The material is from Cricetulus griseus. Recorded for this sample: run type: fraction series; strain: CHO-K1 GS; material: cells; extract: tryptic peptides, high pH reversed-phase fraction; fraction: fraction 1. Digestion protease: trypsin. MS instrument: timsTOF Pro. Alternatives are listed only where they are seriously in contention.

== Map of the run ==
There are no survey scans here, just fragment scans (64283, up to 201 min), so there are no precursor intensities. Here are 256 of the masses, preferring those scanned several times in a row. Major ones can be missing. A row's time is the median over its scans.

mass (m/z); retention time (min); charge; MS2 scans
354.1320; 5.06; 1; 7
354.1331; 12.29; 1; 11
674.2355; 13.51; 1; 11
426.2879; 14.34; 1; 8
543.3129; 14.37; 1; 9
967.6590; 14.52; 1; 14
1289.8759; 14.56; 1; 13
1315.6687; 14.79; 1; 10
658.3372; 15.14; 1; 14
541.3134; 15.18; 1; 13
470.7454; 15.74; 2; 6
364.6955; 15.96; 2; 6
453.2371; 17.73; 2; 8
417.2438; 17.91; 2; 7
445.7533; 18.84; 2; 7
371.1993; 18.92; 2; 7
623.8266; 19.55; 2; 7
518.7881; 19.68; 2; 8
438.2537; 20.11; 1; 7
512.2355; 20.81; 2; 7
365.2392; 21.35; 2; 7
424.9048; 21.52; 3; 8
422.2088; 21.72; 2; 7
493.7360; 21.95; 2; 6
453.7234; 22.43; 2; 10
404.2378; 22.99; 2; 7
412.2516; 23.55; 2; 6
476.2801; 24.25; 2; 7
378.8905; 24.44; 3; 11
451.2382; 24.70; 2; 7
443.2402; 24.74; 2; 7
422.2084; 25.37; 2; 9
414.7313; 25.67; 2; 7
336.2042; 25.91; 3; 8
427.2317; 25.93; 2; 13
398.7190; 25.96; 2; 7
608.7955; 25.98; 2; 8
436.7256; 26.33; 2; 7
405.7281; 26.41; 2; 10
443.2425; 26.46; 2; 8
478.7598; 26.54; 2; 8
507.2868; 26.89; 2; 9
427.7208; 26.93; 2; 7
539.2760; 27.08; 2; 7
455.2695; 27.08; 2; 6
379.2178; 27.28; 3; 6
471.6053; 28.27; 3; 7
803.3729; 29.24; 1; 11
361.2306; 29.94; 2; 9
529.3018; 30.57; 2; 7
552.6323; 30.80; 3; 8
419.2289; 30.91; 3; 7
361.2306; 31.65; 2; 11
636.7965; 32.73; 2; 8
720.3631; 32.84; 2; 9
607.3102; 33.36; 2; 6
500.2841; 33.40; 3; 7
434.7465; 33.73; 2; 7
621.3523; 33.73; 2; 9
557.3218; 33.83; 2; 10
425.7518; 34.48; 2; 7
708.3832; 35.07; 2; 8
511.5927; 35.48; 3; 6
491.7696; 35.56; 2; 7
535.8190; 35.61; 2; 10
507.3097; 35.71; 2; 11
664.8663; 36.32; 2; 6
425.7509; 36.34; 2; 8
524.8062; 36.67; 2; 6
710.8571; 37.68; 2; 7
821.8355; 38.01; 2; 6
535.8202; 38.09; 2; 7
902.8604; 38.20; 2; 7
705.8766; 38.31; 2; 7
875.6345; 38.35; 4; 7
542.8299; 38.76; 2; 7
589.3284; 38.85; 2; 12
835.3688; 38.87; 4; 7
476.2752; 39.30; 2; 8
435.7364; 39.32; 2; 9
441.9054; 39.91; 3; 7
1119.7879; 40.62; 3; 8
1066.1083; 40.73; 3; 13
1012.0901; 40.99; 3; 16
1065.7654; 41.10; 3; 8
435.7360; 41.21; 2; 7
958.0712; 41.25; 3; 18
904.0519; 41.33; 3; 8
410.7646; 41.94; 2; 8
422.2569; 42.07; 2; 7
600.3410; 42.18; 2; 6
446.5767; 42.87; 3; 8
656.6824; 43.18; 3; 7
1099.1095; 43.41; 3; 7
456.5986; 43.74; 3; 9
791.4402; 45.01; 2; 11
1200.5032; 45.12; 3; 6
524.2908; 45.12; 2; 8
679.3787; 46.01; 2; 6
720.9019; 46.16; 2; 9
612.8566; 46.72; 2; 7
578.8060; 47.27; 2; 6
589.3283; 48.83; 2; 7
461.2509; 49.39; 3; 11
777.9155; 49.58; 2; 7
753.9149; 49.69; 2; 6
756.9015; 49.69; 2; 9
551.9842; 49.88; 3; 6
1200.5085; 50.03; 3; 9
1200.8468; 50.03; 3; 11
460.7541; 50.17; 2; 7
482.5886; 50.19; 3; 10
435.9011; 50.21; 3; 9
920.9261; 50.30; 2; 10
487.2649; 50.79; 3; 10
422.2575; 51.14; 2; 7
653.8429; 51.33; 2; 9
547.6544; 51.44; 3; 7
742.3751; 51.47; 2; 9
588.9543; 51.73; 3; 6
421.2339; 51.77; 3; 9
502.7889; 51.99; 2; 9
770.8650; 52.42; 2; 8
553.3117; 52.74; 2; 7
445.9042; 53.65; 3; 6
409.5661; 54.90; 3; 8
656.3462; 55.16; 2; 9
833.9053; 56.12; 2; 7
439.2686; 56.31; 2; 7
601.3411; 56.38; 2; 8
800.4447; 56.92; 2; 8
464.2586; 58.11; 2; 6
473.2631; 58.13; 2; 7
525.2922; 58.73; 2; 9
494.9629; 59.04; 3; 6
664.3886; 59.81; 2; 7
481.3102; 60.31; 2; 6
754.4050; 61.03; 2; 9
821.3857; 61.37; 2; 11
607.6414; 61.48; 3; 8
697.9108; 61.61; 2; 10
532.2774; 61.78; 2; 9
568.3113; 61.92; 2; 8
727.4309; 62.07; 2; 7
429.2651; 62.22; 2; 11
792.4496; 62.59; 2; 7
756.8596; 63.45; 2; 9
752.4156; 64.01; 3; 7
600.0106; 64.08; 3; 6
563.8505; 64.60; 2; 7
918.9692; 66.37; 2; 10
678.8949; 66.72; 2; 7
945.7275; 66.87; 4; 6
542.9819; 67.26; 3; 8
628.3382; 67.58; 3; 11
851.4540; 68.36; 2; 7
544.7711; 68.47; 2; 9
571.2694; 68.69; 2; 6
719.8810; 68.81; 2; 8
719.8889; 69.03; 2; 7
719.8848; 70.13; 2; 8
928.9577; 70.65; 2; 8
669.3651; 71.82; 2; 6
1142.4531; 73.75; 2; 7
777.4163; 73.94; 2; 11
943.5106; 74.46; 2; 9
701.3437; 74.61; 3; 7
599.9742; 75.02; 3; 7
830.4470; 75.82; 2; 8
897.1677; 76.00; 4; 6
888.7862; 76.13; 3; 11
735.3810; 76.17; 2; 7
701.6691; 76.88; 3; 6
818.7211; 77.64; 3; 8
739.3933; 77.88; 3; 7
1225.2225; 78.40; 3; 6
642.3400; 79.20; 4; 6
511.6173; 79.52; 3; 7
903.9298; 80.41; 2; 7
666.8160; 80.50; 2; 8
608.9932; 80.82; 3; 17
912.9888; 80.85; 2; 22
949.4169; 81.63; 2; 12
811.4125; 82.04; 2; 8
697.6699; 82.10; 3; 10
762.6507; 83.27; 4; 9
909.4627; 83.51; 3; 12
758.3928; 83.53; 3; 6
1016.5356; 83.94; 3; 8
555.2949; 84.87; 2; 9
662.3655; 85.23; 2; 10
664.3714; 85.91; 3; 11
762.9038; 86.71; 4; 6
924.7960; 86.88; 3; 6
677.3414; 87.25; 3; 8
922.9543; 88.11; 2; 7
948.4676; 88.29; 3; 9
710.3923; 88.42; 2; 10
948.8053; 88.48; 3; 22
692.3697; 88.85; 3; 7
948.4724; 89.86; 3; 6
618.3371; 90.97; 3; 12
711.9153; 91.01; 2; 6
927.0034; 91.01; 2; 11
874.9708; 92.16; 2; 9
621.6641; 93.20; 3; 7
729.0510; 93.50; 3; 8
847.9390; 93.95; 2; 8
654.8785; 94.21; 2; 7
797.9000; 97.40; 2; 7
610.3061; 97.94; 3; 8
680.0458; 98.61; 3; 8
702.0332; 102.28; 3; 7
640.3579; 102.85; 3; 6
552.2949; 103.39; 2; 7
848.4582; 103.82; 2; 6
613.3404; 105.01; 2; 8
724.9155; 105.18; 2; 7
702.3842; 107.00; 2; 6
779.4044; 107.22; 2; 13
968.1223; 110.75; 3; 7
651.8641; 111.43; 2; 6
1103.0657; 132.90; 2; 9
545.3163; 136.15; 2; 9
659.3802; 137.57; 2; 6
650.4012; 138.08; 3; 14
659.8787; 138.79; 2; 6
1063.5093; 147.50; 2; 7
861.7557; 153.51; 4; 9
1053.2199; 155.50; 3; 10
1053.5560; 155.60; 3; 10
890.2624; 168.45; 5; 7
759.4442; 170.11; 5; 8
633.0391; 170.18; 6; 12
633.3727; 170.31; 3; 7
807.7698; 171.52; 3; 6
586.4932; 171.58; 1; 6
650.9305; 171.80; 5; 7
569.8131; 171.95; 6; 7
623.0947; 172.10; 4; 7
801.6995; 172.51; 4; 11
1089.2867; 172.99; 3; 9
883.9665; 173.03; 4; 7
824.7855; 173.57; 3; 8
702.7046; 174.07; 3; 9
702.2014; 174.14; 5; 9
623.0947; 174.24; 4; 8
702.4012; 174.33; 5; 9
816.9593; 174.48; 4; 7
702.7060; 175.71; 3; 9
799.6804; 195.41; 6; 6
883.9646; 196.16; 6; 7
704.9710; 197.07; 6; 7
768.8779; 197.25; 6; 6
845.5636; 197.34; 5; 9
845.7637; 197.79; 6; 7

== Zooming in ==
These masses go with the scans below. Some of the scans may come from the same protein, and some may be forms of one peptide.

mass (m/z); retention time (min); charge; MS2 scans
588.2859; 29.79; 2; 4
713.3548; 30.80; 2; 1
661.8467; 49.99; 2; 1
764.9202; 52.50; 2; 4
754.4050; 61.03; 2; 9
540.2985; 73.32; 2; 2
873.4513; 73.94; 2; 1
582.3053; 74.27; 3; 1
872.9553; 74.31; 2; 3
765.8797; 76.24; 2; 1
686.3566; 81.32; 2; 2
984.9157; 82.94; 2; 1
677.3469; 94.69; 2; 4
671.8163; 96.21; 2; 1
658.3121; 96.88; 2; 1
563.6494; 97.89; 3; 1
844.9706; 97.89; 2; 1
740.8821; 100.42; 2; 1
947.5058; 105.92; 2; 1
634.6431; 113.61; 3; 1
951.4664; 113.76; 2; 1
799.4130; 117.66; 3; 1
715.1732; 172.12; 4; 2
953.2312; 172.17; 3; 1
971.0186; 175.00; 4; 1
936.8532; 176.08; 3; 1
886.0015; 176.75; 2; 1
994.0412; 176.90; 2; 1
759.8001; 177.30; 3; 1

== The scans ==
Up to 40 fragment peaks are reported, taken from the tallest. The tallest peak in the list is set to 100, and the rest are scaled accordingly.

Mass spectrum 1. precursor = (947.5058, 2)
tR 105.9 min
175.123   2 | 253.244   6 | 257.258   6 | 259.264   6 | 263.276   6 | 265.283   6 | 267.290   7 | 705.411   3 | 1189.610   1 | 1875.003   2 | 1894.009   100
Annotation: 705.411 -> b4, 1189.610 -> y11, 1894.009 -> precursor
Top hit: [+304.2071]-LTADPDSEIATTSLR (confidence 0.60)
Protein: E3 SUMO-protein ligase PIAS1 isoform X4 (Pias1, A0A8C2QKY8), if the peptide is right

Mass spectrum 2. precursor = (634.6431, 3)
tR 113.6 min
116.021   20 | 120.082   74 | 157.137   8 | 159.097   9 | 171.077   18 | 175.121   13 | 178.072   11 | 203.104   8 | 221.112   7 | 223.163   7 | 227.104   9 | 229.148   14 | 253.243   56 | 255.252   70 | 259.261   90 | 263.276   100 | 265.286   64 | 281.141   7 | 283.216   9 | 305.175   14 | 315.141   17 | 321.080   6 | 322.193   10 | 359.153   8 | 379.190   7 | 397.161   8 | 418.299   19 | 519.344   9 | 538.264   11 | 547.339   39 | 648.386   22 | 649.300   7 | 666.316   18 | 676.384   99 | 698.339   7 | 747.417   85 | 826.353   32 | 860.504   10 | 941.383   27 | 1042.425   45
Annotation: 120.082 -> immonium F, 175.121 -> y1, 322.193 -> y2, 418.299 -> b1, 519.344 -> a2, 538.264 -> y4, 547.339 -> b2, 648.386 -> a3, 649.300 -> y5-NH3, 666.316 -> y5, 676.384 -> b3, 747.417 -> b4, 826.353 -> y6, 860.504 -> b5, 941.383 -> y7, 1042.425 -> y8
Top hit: [+304.2071]-LEEALTDC[+57.0215]QSEFR (confidence 0.99)
Protein: Glutathione S-transferase omega (Gsto1, A0A9J7FQF3)

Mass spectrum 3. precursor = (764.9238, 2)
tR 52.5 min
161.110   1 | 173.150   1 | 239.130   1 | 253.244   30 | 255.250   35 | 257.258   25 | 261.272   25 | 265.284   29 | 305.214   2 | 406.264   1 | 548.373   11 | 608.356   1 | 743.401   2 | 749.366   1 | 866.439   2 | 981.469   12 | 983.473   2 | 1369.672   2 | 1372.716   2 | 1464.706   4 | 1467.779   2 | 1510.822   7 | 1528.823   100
Annotation: 305.214 -> cleaved tag, 406.264 -> b1, 548.373 -> y2, 608.356 -> b3, 866.439 -> b5, 981.469 -> b6
Top hit: [+304.2071]-TTTEEDPK[+304.2071] (confidence 0.90)
Protein: Condensin complex subunit 1 (Ncapd2, A0A9J7GFE8)

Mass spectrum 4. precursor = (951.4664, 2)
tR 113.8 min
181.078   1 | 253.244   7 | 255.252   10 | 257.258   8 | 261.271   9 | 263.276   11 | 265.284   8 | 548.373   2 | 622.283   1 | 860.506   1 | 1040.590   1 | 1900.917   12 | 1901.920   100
Annotation: 860.506 -> b5, 1901.920 -> precursor
Top hit: [+304.2071]-LEEALTDC[+57.0215]QSEFR (confidence 0.60)
Protein: Glutathione S-transferase omega (Gsto1, A0A9J7FQF3), if the peptide is right

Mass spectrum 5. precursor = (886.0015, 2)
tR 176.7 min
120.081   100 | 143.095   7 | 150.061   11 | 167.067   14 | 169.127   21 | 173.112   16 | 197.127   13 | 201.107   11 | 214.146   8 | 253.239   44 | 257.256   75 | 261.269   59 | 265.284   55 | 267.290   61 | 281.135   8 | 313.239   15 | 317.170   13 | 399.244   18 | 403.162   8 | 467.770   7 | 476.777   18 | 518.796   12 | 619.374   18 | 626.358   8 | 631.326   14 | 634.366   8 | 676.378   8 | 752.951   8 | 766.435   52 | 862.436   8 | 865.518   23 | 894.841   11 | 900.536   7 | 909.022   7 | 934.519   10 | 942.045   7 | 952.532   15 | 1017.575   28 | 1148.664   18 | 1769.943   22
Annotation: 120.081 -> immonium F, 150.061 -> y1, 619.374 -> b3, 766.435 -> b4, 865.518 -> b5, 934.519 -> b6-H2O, 952.532 -> b6, 1148.664 -> b8-H2O
Top hit: [+304.2071]-SLNFVSTLLQITM (confidence 0.75)
Protein: Importin-7 (Ipo7, G3I7Z8), if the peptide is right

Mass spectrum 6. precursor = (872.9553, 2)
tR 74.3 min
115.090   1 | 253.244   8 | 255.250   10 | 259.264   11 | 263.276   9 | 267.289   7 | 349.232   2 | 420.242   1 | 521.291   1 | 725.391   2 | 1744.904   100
Annotation: 420.242 -> b1, 521.291 -> b2, 725.391 -> y6, 1744.904 -> precursor
Top hit: [+304.2071]-DTPSVSEPEVPQR (confidence 0.90)
Protein: Condensin complex subunit 1 (Ncapd2, A0A9J7GFE8)

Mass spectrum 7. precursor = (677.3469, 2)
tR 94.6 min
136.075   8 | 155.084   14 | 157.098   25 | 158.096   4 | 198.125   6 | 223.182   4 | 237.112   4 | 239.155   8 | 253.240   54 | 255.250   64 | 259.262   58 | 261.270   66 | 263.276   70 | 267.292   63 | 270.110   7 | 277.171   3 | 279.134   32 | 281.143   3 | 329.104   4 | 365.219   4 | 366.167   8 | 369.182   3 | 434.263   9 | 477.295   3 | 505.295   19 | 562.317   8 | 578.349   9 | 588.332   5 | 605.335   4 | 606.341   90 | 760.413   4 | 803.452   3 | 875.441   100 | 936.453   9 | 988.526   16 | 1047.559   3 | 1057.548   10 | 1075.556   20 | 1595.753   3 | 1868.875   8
Annotation: 136.075 -> immonium Y, 270.110 -> int PGD, 279.134 -> y2, 366.167 -> y3, 477.295 -> a2, 505.295 -> b2, 578.349 -> a3, 588.332 -> b3-H2O, 606.341 -> b3, 760.413 -> b5, 875.441 -> b6, 988.526 -> b7, 1047.559 -> a8, 1057.548 -> b8-H2O, 1075.556 -> b8
Top hit: [+304.2071]-EATPGDISPY (confidence 0.99)
Protein: Importin-7 (Ipo7, G3I7Z8)

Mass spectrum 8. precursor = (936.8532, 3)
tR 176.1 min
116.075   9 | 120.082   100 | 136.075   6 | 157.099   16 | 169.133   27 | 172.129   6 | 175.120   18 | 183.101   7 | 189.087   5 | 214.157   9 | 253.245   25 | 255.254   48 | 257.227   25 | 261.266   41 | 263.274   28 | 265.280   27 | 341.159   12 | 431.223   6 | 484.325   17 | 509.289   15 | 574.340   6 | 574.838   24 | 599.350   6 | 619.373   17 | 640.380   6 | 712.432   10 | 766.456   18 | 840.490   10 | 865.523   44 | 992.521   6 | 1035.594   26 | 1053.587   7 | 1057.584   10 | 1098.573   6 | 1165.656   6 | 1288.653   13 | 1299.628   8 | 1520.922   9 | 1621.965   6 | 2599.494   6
Annotation: 120.082 -> immonium F, 175.120 -> y1, 189.087 -> int ST, 484.325 -> y4, 599.350 -> y5, 619.373 -> b3, 712.432 -> y6, 766.456 -> b4, 840.490 -> y7, 865.523 -> b5, 1035.594 -> b7-H2O, 1053.587 -> b7, 1288.653 -> y11, 1520.922 -> b11, 1621.965 -> b12
Top hit: [+304.2071]-SLNFVSTLLQITMSEQLDLPVR (confidence 0.99)
Protein: Importin-7 (Ipo7, G3I7Z8)

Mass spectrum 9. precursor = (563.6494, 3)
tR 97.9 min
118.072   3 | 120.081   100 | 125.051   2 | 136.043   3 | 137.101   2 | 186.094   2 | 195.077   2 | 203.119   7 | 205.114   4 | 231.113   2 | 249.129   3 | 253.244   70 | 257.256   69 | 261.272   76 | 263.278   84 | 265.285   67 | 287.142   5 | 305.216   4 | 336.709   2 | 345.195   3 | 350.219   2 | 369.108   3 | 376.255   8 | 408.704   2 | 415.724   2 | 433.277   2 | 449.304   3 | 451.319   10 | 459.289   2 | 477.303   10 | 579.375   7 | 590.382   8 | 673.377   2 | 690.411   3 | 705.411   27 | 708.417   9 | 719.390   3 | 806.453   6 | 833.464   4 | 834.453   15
Annotation: 120.081 -> immonium F, 305.216 -> cleaved tag, 376.255 -> b1, 449.304 -> a2, 451.319 -> y1, 459.289 -> b2-H2O, 477.303 -> b2, 579.375 -> y2, 590.382 -> b3, 690.411 -> y3-H2O, 705.411 -> b4, 708.417 -> y3, 806.453 -> a5, 834.453 -> b5
Top hit: [+304.2071]-ATIDEFEQK[+304.2071] (confidence 0.99)
Protein: Condensin complex subunit 1 (Ncapd2, A0A9J7GFE8)

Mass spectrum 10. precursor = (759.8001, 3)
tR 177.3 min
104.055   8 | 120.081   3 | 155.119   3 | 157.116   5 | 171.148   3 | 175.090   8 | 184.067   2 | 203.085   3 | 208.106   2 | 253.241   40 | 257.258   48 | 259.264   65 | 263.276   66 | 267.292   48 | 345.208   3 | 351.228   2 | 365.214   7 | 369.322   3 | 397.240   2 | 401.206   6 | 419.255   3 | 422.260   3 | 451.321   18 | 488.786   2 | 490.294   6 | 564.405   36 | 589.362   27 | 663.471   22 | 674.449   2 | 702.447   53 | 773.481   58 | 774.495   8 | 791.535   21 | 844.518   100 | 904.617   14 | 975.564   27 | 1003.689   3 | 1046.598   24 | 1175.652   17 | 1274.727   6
Annotation: 104.055 -> immonium M, 175.090 -> int AM-CO, 203.085 -> int AM, 419.255 -> b1, 451.321 -> y1, 490.294 -> b2, 564.405 -> y2, 589.362 -> b3, 663.471 -> y3, 674.449 -> a4, 702.447 -> b4, 773.481 -> b5, 774.495 -> y4-NH3, 791.535 -> y4, 844.518 -> b6, 904.617 -> y5, 975.564 -> b7, 1003.689 -> y6, 1046.598 -> b8, 1175.652 -> b9, 1274.727 -> b10
Top hit: [+304.2071]-NAVLAAMAEVVLQVLK[+304.2071] (confidence 0.99)
Protein: Condensin complex subunit 1 (Ncapd2, A0A9J7GFE8)

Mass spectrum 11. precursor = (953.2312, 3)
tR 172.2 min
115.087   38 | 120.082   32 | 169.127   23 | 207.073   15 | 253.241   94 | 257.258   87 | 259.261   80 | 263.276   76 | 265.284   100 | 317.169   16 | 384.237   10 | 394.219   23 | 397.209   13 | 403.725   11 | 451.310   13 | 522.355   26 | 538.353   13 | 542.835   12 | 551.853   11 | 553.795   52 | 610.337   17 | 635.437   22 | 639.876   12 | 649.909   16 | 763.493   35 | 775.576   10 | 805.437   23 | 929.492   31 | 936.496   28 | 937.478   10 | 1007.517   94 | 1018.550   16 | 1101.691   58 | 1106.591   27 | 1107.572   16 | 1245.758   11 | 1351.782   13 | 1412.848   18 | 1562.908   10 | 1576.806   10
Annotation: 522.355 -> y2, 542.835 -> y8-NH3²⁺, 635.437 -> y3, 763.493 -> y5, 805.437 -> b5, 936.496 -> b6, 1007.517 -> b7, 1101.691 -> y8, 1106.591 -> b8, 1412.848 -> y11
Top hit: [+304.2071]-GQVSEMAVLLIDPVPQIGALAK[+304.2071] (confidence 0.90)
Protein: Condensin complex subunit 1 (Ncapd2, A0A9J7GFE8)

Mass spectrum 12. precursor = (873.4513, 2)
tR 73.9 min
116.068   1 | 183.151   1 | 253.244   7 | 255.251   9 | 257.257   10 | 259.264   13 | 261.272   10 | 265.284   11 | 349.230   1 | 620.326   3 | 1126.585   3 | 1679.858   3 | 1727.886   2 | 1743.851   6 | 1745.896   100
Annotation: 620.326 -> b3, 1126.585 -> y11, 1745.896 -> precursor
Top hit: [+304.2071]-EADPLAASEASQPR (confidence 0.60)
Protein: Phosphatidylinositol 4-kinase alpha (Pi4ka, A0A8C2LZB0), if the peptide is right

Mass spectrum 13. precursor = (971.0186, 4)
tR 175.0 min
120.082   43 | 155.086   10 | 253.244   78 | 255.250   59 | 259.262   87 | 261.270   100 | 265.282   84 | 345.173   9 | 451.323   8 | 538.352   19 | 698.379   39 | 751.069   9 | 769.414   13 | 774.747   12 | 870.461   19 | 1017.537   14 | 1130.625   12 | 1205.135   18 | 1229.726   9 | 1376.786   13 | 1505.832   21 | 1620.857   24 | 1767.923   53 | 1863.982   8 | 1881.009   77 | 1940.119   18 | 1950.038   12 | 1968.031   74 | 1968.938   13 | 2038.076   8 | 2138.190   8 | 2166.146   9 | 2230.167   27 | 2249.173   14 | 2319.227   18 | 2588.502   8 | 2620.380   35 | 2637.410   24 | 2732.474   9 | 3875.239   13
Annotation: 120.082 -> immonium F, 451.323 -> y1, 538.352 -> y2, 698.379 -> y3, 769.414 -> y4, 870.461 -> y5, 1017.537 -> y6, 1130.625 -> y7, 1205.135 -> b16²⁺, 1229.726 -> b5, 1376.786 -> b6, 1505.832 -> b7, 1620.857 -> b8, 1767.923 -> b9, 1863.982 -> b10-NH3, 1881.009 -> b10, 1950.038 -> b11-H2O, 1968.031 -> b11, 2166.146 -> b13, 2249.173 -> b14-H2O, 2620.380 -> b18-H2O
Top hit: [+304.2071]-MK[+304.2071]FDVFEDFISPTTAAQTLLFTAC[+57.0215]SK[+304.2071] (confidence 0.99)
Protein: Importin-7 (Ipo7, G3I7Z8)

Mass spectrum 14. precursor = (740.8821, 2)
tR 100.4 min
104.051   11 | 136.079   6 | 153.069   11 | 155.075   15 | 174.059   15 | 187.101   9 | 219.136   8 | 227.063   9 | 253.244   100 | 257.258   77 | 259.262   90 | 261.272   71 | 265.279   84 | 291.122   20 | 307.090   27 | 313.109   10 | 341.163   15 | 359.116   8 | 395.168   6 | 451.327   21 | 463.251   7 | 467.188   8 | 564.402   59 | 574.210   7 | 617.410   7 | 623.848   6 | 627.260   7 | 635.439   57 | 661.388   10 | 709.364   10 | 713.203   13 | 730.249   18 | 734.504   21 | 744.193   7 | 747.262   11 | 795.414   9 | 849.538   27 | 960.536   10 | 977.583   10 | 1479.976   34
Annotation: 104.051 -> immonium M, 174.059 -> b1, 451.327 -> y1, 564.402 -> y2, 635.439 -> y3, 730.249 -> b6-NH3, 734.504 -> y4, 747.262 -> b6, 849.538 -> y5, 977.583 -> y6
Top hit: [+42.0106]-MNTDQDVALK[+304.2071] (confidence 0.99)
Protein: USP6 N-terminal-like protein (Usp6nl, G3GVN7)

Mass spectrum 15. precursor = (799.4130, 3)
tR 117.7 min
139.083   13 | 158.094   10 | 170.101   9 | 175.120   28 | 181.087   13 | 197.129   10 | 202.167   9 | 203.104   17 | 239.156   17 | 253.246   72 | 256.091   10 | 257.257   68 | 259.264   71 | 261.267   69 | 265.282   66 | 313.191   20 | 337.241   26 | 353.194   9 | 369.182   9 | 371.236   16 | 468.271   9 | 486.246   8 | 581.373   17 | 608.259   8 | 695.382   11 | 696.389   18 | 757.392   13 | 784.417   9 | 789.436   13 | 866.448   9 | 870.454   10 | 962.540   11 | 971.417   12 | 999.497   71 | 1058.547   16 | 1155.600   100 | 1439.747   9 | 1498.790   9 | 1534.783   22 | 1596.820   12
Annotation: 158.094 -> y1-NH3, 175.120 -> y1, 371.236 -> y3, 468.271 -> b1, 581.373 -> b2, 696.389 -> b3, 757.392 -> y6, 866.448 -> b5-H2O, 870.454 -> y7, 999.497 -> b6, 1058.547 -> y9, 1155.600 -> y10
Top hit: [+304.2071]-YIDSTDLEPSTLQEEPVR (confidence 0.99)
Protein: CTP synthase (Ctps1, A0A9J7F9Z8)

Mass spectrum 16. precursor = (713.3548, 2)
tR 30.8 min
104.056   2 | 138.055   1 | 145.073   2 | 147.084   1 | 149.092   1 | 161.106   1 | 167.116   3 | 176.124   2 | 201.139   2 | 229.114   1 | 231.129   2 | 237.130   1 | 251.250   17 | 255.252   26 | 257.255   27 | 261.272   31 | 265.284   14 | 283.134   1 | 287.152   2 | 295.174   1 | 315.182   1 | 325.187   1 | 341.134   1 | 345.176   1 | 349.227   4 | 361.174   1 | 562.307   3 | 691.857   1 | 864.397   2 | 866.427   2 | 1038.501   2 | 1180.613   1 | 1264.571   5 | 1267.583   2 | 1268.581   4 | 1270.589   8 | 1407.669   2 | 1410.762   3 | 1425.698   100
Annotation: 562.307 -> b2, 864.397 -> y8, 1425.698 -> precursor
Top hit: [+304.2071]-QEMQSAGSQR (confidence 0.30)
Protein: Heterogeneous nuclear ribonucleoprotein A3 (Hnrnpa3, A0A8C2LP26), if the peptide is right

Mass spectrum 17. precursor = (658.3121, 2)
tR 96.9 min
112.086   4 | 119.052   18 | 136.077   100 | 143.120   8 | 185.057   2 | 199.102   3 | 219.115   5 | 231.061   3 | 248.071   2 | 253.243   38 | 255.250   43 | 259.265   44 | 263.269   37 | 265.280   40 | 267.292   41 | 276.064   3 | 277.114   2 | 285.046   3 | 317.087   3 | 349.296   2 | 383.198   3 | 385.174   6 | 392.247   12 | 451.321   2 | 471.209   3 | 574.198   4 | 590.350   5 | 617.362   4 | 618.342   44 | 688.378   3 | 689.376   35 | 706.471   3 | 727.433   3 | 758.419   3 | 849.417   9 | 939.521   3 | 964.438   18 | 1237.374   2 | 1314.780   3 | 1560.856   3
Annotation: 136.077 -> immonium Y, 392.247 -> b1, 590.350 -> a3, 618.342 -> b3, 689.376 -> b4, 849.417 -> b5, 964.438 -> b6
Top hit: [+304.2071]-SPEAC[+57.0215]DYGL (confidence 0.95)
Protein: a variant or close relative of Glutathione S-transferase omega (Gsto1, A0A9J7FQF3)

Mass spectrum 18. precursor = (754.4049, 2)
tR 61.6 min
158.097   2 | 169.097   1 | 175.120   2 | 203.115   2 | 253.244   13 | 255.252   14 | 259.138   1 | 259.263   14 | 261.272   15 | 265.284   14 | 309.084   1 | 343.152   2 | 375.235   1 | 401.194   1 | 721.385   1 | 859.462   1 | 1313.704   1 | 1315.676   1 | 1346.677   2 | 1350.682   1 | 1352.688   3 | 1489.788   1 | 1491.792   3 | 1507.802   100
Annotation: 175.120 -> y1, 259.138 -> y2-NH3, 375.235 -> y3, 859.462 -> y8, 1315.676 -> b10-H2O, 1507.802 -> precursor
Top hit: [+304.2071]-NTEAIGNEVTR (confidence 0.90)
Protein: Phosphatidylinositol 4-kinase alpha (Pi4ka, A0A8C2LZB0)

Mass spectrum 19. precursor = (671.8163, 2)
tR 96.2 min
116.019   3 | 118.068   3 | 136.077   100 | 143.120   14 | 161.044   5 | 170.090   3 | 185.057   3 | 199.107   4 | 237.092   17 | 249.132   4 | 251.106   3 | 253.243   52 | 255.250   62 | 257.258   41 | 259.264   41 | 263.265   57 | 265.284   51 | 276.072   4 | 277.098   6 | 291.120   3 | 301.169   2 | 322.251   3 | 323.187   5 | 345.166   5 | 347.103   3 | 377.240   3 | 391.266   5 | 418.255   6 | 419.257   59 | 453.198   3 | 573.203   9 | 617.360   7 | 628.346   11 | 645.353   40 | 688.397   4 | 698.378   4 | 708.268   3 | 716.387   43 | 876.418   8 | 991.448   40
Annotation: 136.077 -> immonium Y, 347.103 -> int AC[+57.0215]D, 391.266 -> a1, 419.257 -> b1, 617.360 -> a3, 645.353 -> b3, 688.397 -> a4, 698.378 -> b4-H2O, 716.387 -> b4, 876.418 -> b5, 991.448 -> b6
Top hit: [+304.2071]-NPEAC[+57.0215]DYGL (confidence 0.95)
Protein: Glutathione S-transferase omega (Gsto1, A0A9J7FQF3)

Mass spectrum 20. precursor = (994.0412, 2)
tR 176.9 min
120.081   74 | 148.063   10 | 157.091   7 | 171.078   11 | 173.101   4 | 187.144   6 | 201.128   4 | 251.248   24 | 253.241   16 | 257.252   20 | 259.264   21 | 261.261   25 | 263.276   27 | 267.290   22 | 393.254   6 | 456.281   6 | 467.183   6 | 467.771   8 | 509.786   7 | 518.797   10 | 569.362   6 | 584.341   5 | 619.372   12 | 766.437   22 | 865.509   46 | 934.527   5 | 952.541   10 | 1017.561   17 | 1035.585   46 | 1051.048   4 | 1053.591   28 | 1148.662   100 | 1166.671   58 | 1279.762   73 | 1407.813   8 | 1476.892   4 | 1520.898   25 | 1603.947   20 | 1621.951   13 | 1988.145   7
Compared with scan 8, the neutral mass is about 821.47 Da lighter. Shared peaks include that scan's b3, b5, b7, b11 and b12. Moved by the same mass: scan 8's y11 to 467.183 (y4 here).
Annotation: 120.081 -> immonium F, 148.063 -> y1, 456.281 -> int TLLQ, 467.183 -> y4, 619.372 -> b3, 766.437 -> b4, 865.509 -> b5, 934.527 -> b6-H2O, 952.541 -> b6, 1035.585 -> b7-H2O, 1053.591 -> b7, 1148.662 -> b8-H2O, 1166.671 -> b8, 1279.762 -> b9, 1407.813 -> b10, 1520.898 -> b11, 1603.947 -> b12-H2O, 1621.951 -> b12
Top hit: [+304.2071]-SLNFVSTLLQITMSE (confidence 0.99)
Protein: Importin-7 (Ipo7, G3I7Z8)

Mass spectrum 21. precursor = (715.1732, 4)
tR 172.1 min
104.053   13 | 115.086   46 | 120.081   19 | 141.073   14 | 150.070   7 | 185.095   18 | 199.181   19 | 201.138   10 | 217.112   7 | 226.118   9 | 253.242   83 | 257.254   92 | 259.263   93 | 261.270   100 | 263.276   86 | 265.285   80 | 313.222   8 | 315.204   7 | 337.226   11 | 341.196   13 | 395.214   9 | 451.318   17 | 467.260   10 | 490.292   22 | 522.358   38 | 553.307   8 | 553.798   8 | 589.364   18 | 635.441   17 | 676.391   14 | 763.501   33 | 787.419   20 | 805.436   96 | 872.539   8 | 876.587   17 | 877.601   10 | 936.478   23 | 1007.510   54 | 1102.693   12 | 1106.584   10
The same neutral mass as scan 11, in a different charge state and at about the same time. Shared peaks include that scan's b5, b6, b7, b8, y2, y3 and y5.
Annotation: 104.053 -> immonium M, 451.318 -> y1, 467.260 -> int PQIGA, 490.292 -> b2, 522.358 -> y2, 589.364 -> b3, 635.441 -> y3, 676.391 -> b4, 763.501 -> y5, 787.419 -> b5-H2O, 805.436 -> b5, 876.587 -> y6, 936.478 -> b6, 1007.510 -> b7, 1106.584 -> b8
Top hit: [+304.2071]-GQVSEMAVLLIDPVPQIGALAK[+304.2071] (confidence 0.99)
Protein: Condensin complex subunit 1 (Ncapd2, A0A9J7GFE8)

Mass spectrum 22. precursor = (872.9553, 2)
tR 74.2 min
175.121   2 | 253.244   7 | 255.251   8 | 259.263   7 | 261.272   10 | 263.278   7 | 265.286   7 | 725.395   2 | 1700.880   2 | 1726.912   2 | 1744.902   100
Annotation: 175.121 -> y1, 725.395 -> y6, 1744.902 -> precursor
Top hit: [+304.2071]-DTPSVSEPEVPQR (confidence 0.60)
Protein: Condensin complex subunit 1 (Ncapd2, A0A9J7GFE8), if the peptide is right

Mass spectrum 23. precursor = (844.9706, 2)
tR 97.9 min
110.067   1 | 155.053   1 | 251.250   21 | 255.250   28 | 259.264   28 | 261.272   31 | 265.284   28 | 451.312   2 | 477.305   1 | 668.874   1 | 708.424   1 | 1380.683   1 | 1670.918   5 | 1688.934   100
Same neutral mass as scan 9, in a different charge state and at about the same time. Shared peaks include scan 9's b2, y1 and y3.
Annotation: 451.312 -> y1, 477.305 -> b2, 708.424 -> y3, 1688.934 -> precursor
Top hit: [+304.2071]-ATIDEFEQK[+304.2071] (confidence 0.90)
Protein: Condensin complex subunit 1 (Ncapd2, A0A9J7GFE8)

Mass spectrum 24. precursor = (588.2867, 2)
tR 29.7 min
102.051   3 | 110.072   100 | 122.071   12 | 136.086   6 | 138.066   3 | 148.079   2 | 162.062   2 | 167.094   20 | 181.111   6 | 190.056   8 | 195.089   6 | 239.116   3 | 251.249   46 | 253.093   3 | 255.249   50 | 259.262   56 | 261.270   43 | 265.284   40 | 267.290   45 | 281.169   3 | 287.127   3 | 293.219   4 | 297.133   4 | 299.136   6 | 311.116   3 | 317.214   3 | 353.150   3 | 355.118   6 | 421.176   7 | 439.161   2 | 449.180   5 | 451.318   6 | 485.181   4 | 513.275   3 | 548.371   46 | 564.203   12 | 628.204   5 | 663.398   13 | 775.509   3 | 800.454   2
Annotation: 110.072 -> immonium H, 190.056 -> b1, 449.180 -> b4-CH4SO, 451.318 -> y1, 548.371 -> y2, 564.203 -> b5-CH4SO, 628.204 -> b5, 663.398 -> y3, 800.454 -> y4
Top hit: [+42.0106]-M[+15.9949]EGHDPK[+304.2071] (confidence 0.99)
Protein: a variant or close relative of Heterogeneous nuclear ribonucleoprotein A3 (Hnrnpa3, A0A8C2LP26)

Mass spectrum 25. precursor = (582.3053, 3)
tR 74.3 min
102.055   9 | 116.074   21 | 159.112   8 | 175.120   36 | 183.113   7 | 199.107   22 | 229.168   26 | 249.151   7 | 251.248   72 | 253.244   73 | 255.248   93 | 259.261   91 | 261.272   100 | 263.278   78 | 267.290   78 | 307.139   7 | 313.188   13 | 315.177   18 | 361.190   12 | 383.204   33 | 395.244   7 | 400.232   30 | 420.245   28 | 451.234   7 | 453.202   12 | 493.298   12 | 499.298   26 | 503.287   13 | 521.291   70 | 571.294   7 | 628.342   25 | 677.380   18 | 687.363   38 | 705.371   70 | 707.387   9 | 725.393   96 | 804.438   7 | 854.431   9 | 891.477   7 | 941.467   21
The same neutral mass as scan 6, in a different charge state and at about the same time. The peaks in common include scan 6's b1, b2 and y6.
Annotation: 102.055 -> immonium E, 175.120 -> y1, 199.107 -> int TP, 383.204 -> y3-NH3, 400.232 -> y3, 420.245 -> b1, 493.298 -> a2, 499.298 -> y4, 503.287 -> b2-H2O, 521.291 -> b2, 628.342 -> y5, 677.380 -> a4, 687.363 -> b4-H2O, 705.371 -> b4, 707.387 -> y6-H2O, 725.393 -> y6, 804.438 -> b5, 854.431 -> y7, 891.477 -> b6, 941.467 -> y8
Top hit: [+304.2071]-DTPSVSEPEVPQR (confidence 0.99)
Protein: Condensin complex subunit 1 (Ncapd2, A0A9J7GFE8)

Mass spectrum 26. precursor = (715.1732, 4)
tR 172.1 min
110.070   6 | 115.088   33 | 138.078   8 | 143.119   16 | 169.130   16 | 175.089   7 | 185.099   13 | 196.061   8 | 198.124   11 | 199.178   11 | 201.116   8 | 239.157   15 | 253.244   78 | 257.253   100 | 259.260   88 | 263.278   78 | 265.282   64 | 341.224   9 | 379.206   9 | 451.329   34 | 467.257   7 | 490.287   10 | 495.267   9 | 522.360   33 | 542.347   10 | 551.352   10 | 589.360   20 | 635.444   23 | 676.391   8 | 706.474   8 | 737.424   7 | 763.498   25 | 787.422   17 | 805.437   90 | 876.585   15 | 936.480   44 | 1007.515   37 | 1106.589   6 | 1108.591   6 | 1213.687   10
Same precursor as scan 21 and at about the same time. The peaks in common include that scan's b5, b6, b7, b8, y2, y3, y5 and y6.
Annotation: 490.287 -> b2, 522.360 -> y2, 551.352 -> y8²⁺, 589.360 -> b3, 635.444 -> y3, 676.391 -> b4, 706.474 -> y4, 763.498 -> y5, 787.422 -> b5-H2O, 805.437 -> b5, 876.585 -> y6, 936.480 -> b6, 1007.515 -> b7, 1106.589 -> b8
Top hit: [+304.2071]-GQVSEMAVLLIDPVPQIGALAK[+304.2071] (confidence 0.99)
Protein: Condensin complex subunit 1 (Ncapd2, A0A9J7GFE8)

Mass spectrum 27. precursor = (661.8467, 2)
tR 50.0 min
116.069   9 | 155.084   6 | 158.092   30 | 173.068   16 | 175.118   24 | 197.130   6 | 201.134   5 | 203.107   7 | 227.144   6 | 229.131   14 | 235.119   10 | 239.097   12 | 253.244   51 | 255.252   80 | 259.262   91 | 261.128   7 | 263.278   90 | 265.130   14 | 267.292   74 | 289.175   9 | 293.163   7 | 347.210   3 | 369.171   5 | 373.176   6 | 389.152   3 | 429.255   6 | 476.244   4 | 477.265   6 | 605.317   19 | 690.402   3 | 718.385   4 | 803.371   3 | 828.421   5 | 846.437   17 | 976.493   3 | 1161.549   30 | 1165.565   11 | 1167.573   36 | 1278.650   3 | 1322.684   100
Annotation: 158.092 -> y1-NH3, 175.118 -> y1, 229.131 -> y2-NH3, 347.210 -> y3, 476.244 -> y4, 477.265 -> b2, 605.317 -> b3, 718.385 -> y6, 828.421 -> y7-H2O, 846.437 -> y7, 976.493 -> b6, 1322.684 -> precursor
Top hit: [+304.2071]-GDQLEETAR (confidence 0.70)
Protein: Condensin complex subunit 1 (Ncapd2, A0A9J7GFE8), if the peptide is right

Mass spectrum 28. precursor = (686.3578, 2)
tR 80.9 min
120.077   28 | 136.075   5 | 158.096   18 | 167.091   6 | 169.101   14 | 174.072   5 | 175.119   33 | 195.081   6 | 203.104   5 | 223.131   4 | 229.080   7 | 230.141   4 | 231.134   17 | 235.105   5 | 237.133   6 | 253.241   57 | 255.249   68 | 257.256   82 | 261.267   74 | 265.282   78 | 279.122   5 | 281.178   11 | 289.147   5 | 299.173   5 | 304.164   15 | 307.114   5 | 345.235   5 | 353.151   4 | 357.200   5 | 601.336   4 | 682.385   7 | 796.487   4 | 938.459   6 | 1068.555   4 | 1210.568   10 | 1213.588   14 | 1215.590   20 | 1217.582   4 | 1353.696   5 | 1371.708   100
Annotation: 175.119 -> y1, 304.164 -> y2, 938.459 -> y8, 1068.555 -> b7, 1371.708 -> precursor
Top hit: [+304.2071]-ETFLSADER (confidence 0.90)
Protein: Phosphoinositide 3-kinase regulatory subunit 4 (Pik3r4, A0A9J7FYY3)

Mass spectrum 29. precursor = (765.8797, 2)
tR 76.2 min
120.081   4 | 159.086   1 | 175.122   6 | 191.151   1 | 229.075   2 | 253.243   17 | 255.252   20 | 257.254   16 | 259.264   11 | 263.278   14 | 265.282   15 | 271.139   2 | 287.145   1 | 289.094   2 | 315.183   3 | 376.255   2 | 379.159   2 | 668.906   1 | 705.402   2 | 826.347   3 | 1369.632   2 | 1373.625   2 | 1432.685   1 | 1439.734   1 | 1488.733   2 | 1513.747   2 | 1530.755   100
Compared with scan 2, the neutral mass is about 371.16 Da lighter. The peaks in common include scan 2's y1 and y6. Shifted by that mass: scan 2's b4 to 376.255 (b1 here).
Annotation: 120.081 -> immonium F, 175.122 -> y1, 376.255 -> b1, 705.402 -> b4, 826.347 -> y6, 1530.755 -> precursor
Top hit: [+304.2071]-ALTDC[+57.0215]QSEFR (confidence 0.90)
Protein: Glutathione S-transferase omega (Gsto1, A0A9J7FQF3)

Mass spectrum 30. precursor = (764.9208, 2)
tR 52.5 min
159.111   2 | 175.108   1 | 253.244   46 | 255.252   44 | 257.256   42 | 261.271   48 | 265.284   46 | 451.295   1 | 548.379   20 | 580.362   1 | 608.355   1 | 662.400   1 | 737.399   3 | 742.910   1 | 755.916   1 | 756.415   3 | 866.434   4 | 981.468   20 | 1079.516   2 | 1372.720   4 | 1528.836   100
The same precursor as scan 3 and at about the same time. Recurring here: that scan's b3, b5, b6 and y2.
Annotation: 548.379 -> y2, 580.362 -> a3, 608.355 -> b3, 737.399 -> b4, 755.916 -> precursor-H2O²⁺, 756.415 -> precursor-NH3²⁺, 866.434 -> b5, 981.468 -> b6, 1528.836 -> precursor
Top hit: [+304.2071]-TTTEEDPK[+304.2071] (confidence 0.90)
Protein: Condensin complex subunit 1 (Ncapd2, A0A9J7GFE8)

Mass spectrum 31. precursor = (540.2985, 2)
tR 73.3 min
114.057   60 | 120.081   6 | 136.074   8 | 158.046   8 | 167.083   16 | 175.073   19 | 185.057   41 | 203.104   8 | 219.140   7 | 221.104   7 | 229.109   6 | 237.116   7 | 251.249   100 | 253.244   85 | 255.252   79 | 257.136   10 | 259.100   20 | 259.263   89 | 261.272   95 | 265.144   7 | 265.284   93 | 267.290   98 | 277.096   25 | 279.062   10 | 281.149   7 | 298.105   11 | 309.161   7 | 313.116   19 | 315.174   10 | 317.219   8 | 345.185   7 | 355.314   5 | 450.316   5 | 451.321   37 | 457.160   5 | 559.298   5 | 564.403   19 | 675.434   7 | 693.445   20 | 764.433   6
Annotation: 114.057 -> b1, 298.105 -> b3-H2O, 451.321 -> y1, 564.403 -> y2, 675.434 -> y3-H2O, 693.445 -> y3
Top hit: [+42.0106]-ADSAELK[+304.2071] (confidence 0.60)
Protein: E3 SUMO-protein ligase PIAS1 isoform X4 (Pias1, A0A8C2QKY8), if the peptide is right

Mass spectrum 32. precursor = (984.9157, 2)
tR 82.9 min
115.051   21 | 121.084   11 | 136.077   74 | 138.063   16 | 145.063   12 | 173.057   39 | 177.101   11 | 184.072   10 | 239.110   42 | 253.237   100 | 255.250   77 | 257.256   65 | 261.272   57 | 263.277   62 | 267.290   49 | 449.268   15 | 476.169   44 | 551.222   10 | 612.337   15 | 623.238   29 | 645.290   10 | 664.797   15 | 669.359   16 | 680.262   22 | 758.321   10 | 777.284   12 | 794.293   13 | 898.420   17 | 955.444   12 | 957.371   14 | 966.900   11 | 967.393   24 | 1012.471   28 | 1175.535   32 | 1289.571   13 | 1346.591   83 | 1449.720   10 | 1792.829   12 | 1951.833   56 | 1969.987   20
Annotation: 115.051 -> y1-H2O, 136.077 -> immonium Y, 173.057 -> y2-NH3, 449.268 -> b2, 476.169 -> y6, 612.337 -> b3, 623.238 -> y7, 669.359 -> b4, 680.262 -> y8, 777.284 -> y9-NH3, 794.293 -> y9, 898.420 -> b7, 955.444 -> b8, 957.371 -> y10, 1012.471 -> b9, 1175.535 -> b10, 1289.571 -> b11, 1346.591 -> b12
Top hit: [+304.2071]-GSYGGGDGGYNGFGGDGGN (confidence 0.99)
Protein: Heterogeneous nuclear ribonucleoprotein A3 (Hnrnpa3, A0A8C2LP26)

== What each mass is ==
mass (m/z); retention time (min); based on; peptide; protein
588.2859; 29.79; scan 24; [+42.0106]-M[+15.9949]EGHDPK[+304.2071]; a variant or close relative of Hnrnpa3
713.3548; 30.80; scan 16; [+304.2071]-QEMQSAGSQR (only a guess); Hnrnpa3, if the peptide is right
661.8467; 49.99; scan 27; [+304.2071]-GDQLEETAR (uncertain); Ncapd2, if the peptide is right
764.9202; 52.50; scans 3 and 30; [+304.2071]-TTTEEDPK[+304.2071]; Ncapd2
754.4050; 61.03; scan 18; [+304.2071]-NTEAIGNEVTR; Pi4ka
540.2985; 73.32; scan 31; [+42.0106]-ADSAELK[+304.2071] (uncertain); Pias1, if the peptide is right
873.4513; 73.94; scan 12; [+304.2071]-EADPLAASEASQPR (uncertain); Pi4ka, if the peptide is right
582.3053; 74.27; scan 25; [+304.2071]-DTPSVSEPEVPQR; Ncapd2
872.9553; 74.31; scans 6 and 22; [+304.2071]-DTPSVSEPEVPQR; Ncapd2
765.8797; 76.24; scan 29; [+304.2071]-ALTDC[+57.0215]QSEFR; Gsto1
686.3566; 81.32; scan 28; [+304.2071]-ETFLSADER; Pik3r4
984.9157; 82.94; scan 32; [+304.2071]-GSYGGGDGGYNGFGGDGGN; Hnrnpa3
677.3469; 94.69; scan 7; [+304.2071]-EATPGDISPY; Ipo7
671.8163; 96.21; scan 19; [+304.2071]-NPEAC[+57.0215]DYGL; Gsto1
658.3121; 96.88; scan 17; [+304.2071]-SPEAC[+57.0215]DYGL; a variant or close relative of Gsto1
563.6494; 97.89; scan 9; [+304.2071]-ATIDEFEQK[+304.2071]; Ncapd2
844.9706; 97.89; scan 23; [+304.2071]-ATIDEFEQK[+304.2071]; Ncapd2
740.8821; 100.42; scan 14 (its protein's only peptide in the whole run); [+42.0106]-MNTDQDVALK[+304.2071]; Usp6nl (rests on one peptide)
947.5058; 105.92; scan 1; [+304.2071]-LTADPDSEIATTSLR (uncertain); Pias1, if the peptide is right
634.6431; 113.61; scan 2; [+304.2071]-LEEALTDC[+57.0215]QSEFR; Gsto1
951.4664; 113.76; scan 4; [+304.2071]-LEEALTDC[+57.0215]QSEFR (uncertain); Gsto1, if the peptide is right
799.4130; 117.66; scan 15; [+304.2071]-YIDSTDLEPSTLQEEPVR; Ctps1
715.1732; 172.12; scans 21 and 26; [+304.2071]-GQVSEMAVLLIDPVPQIGALAK[+304.2071]; Ncapd2
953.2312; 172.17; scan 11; [+304.2071]-GQVSEMAVLLIDPVPQIGALAK[+304.2071]; Ncapd2
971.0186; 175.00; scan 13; [+304.2071]-MK[+304.2071]FDVFEDFISPTTAAQTLLFTAC[+57.0215]SK[+304.2071]; Ipo7
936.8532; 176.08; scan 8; [+304.2071]-SLNFVSTLLQITMSEQLDLPVR; Ipo7
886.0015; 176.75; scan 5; [+304.2071]-SLNFVSTLLQITM (uncertain); Ipo7, if the peptide is right
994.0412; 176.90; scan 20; [+304.2071]-SLNFVSTLLQITMSE; Ipo7
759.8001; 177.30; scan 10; [+304.2071]-NAVLAAMAEVVLQVLK[+304.2071]; Ncapd2

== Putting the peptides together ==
- Scans 2, 17, 19 and 29: 4 peptides of Glutathione S-transferase omega (Gsto1, A0A9J7FQF3) or of its close relatives. Scan 4 may belong here too.
- Scans 3, 6, 9, 10, 11, 21, 23, 25, 26 and 30: 5 peptides of Condensin complex subunit 1 (Ncapd2, A0A9J7GFE8). These scans cover residues 335-350, 589-601, 895-902, 1119-1140 and 1270-1278 of its 1391 residues. Scans 22 and 27 may belong here too.
- Scans 7, 8, 13 and 20: 4 peptides of Importin-7 (Ipo7, G3I7Z8). These scans cover residues 32-53, 72-81 and 378-403 of its 1038 residues. Scan 5 may belong here too.
- Scans 24 and 32: 2 peptides of Heterogeneous nuclear ribonucleoprotein A3 (Hnrnpa3, A0A8C2LP26) or of its close relatives. Scan 16 may belong here too.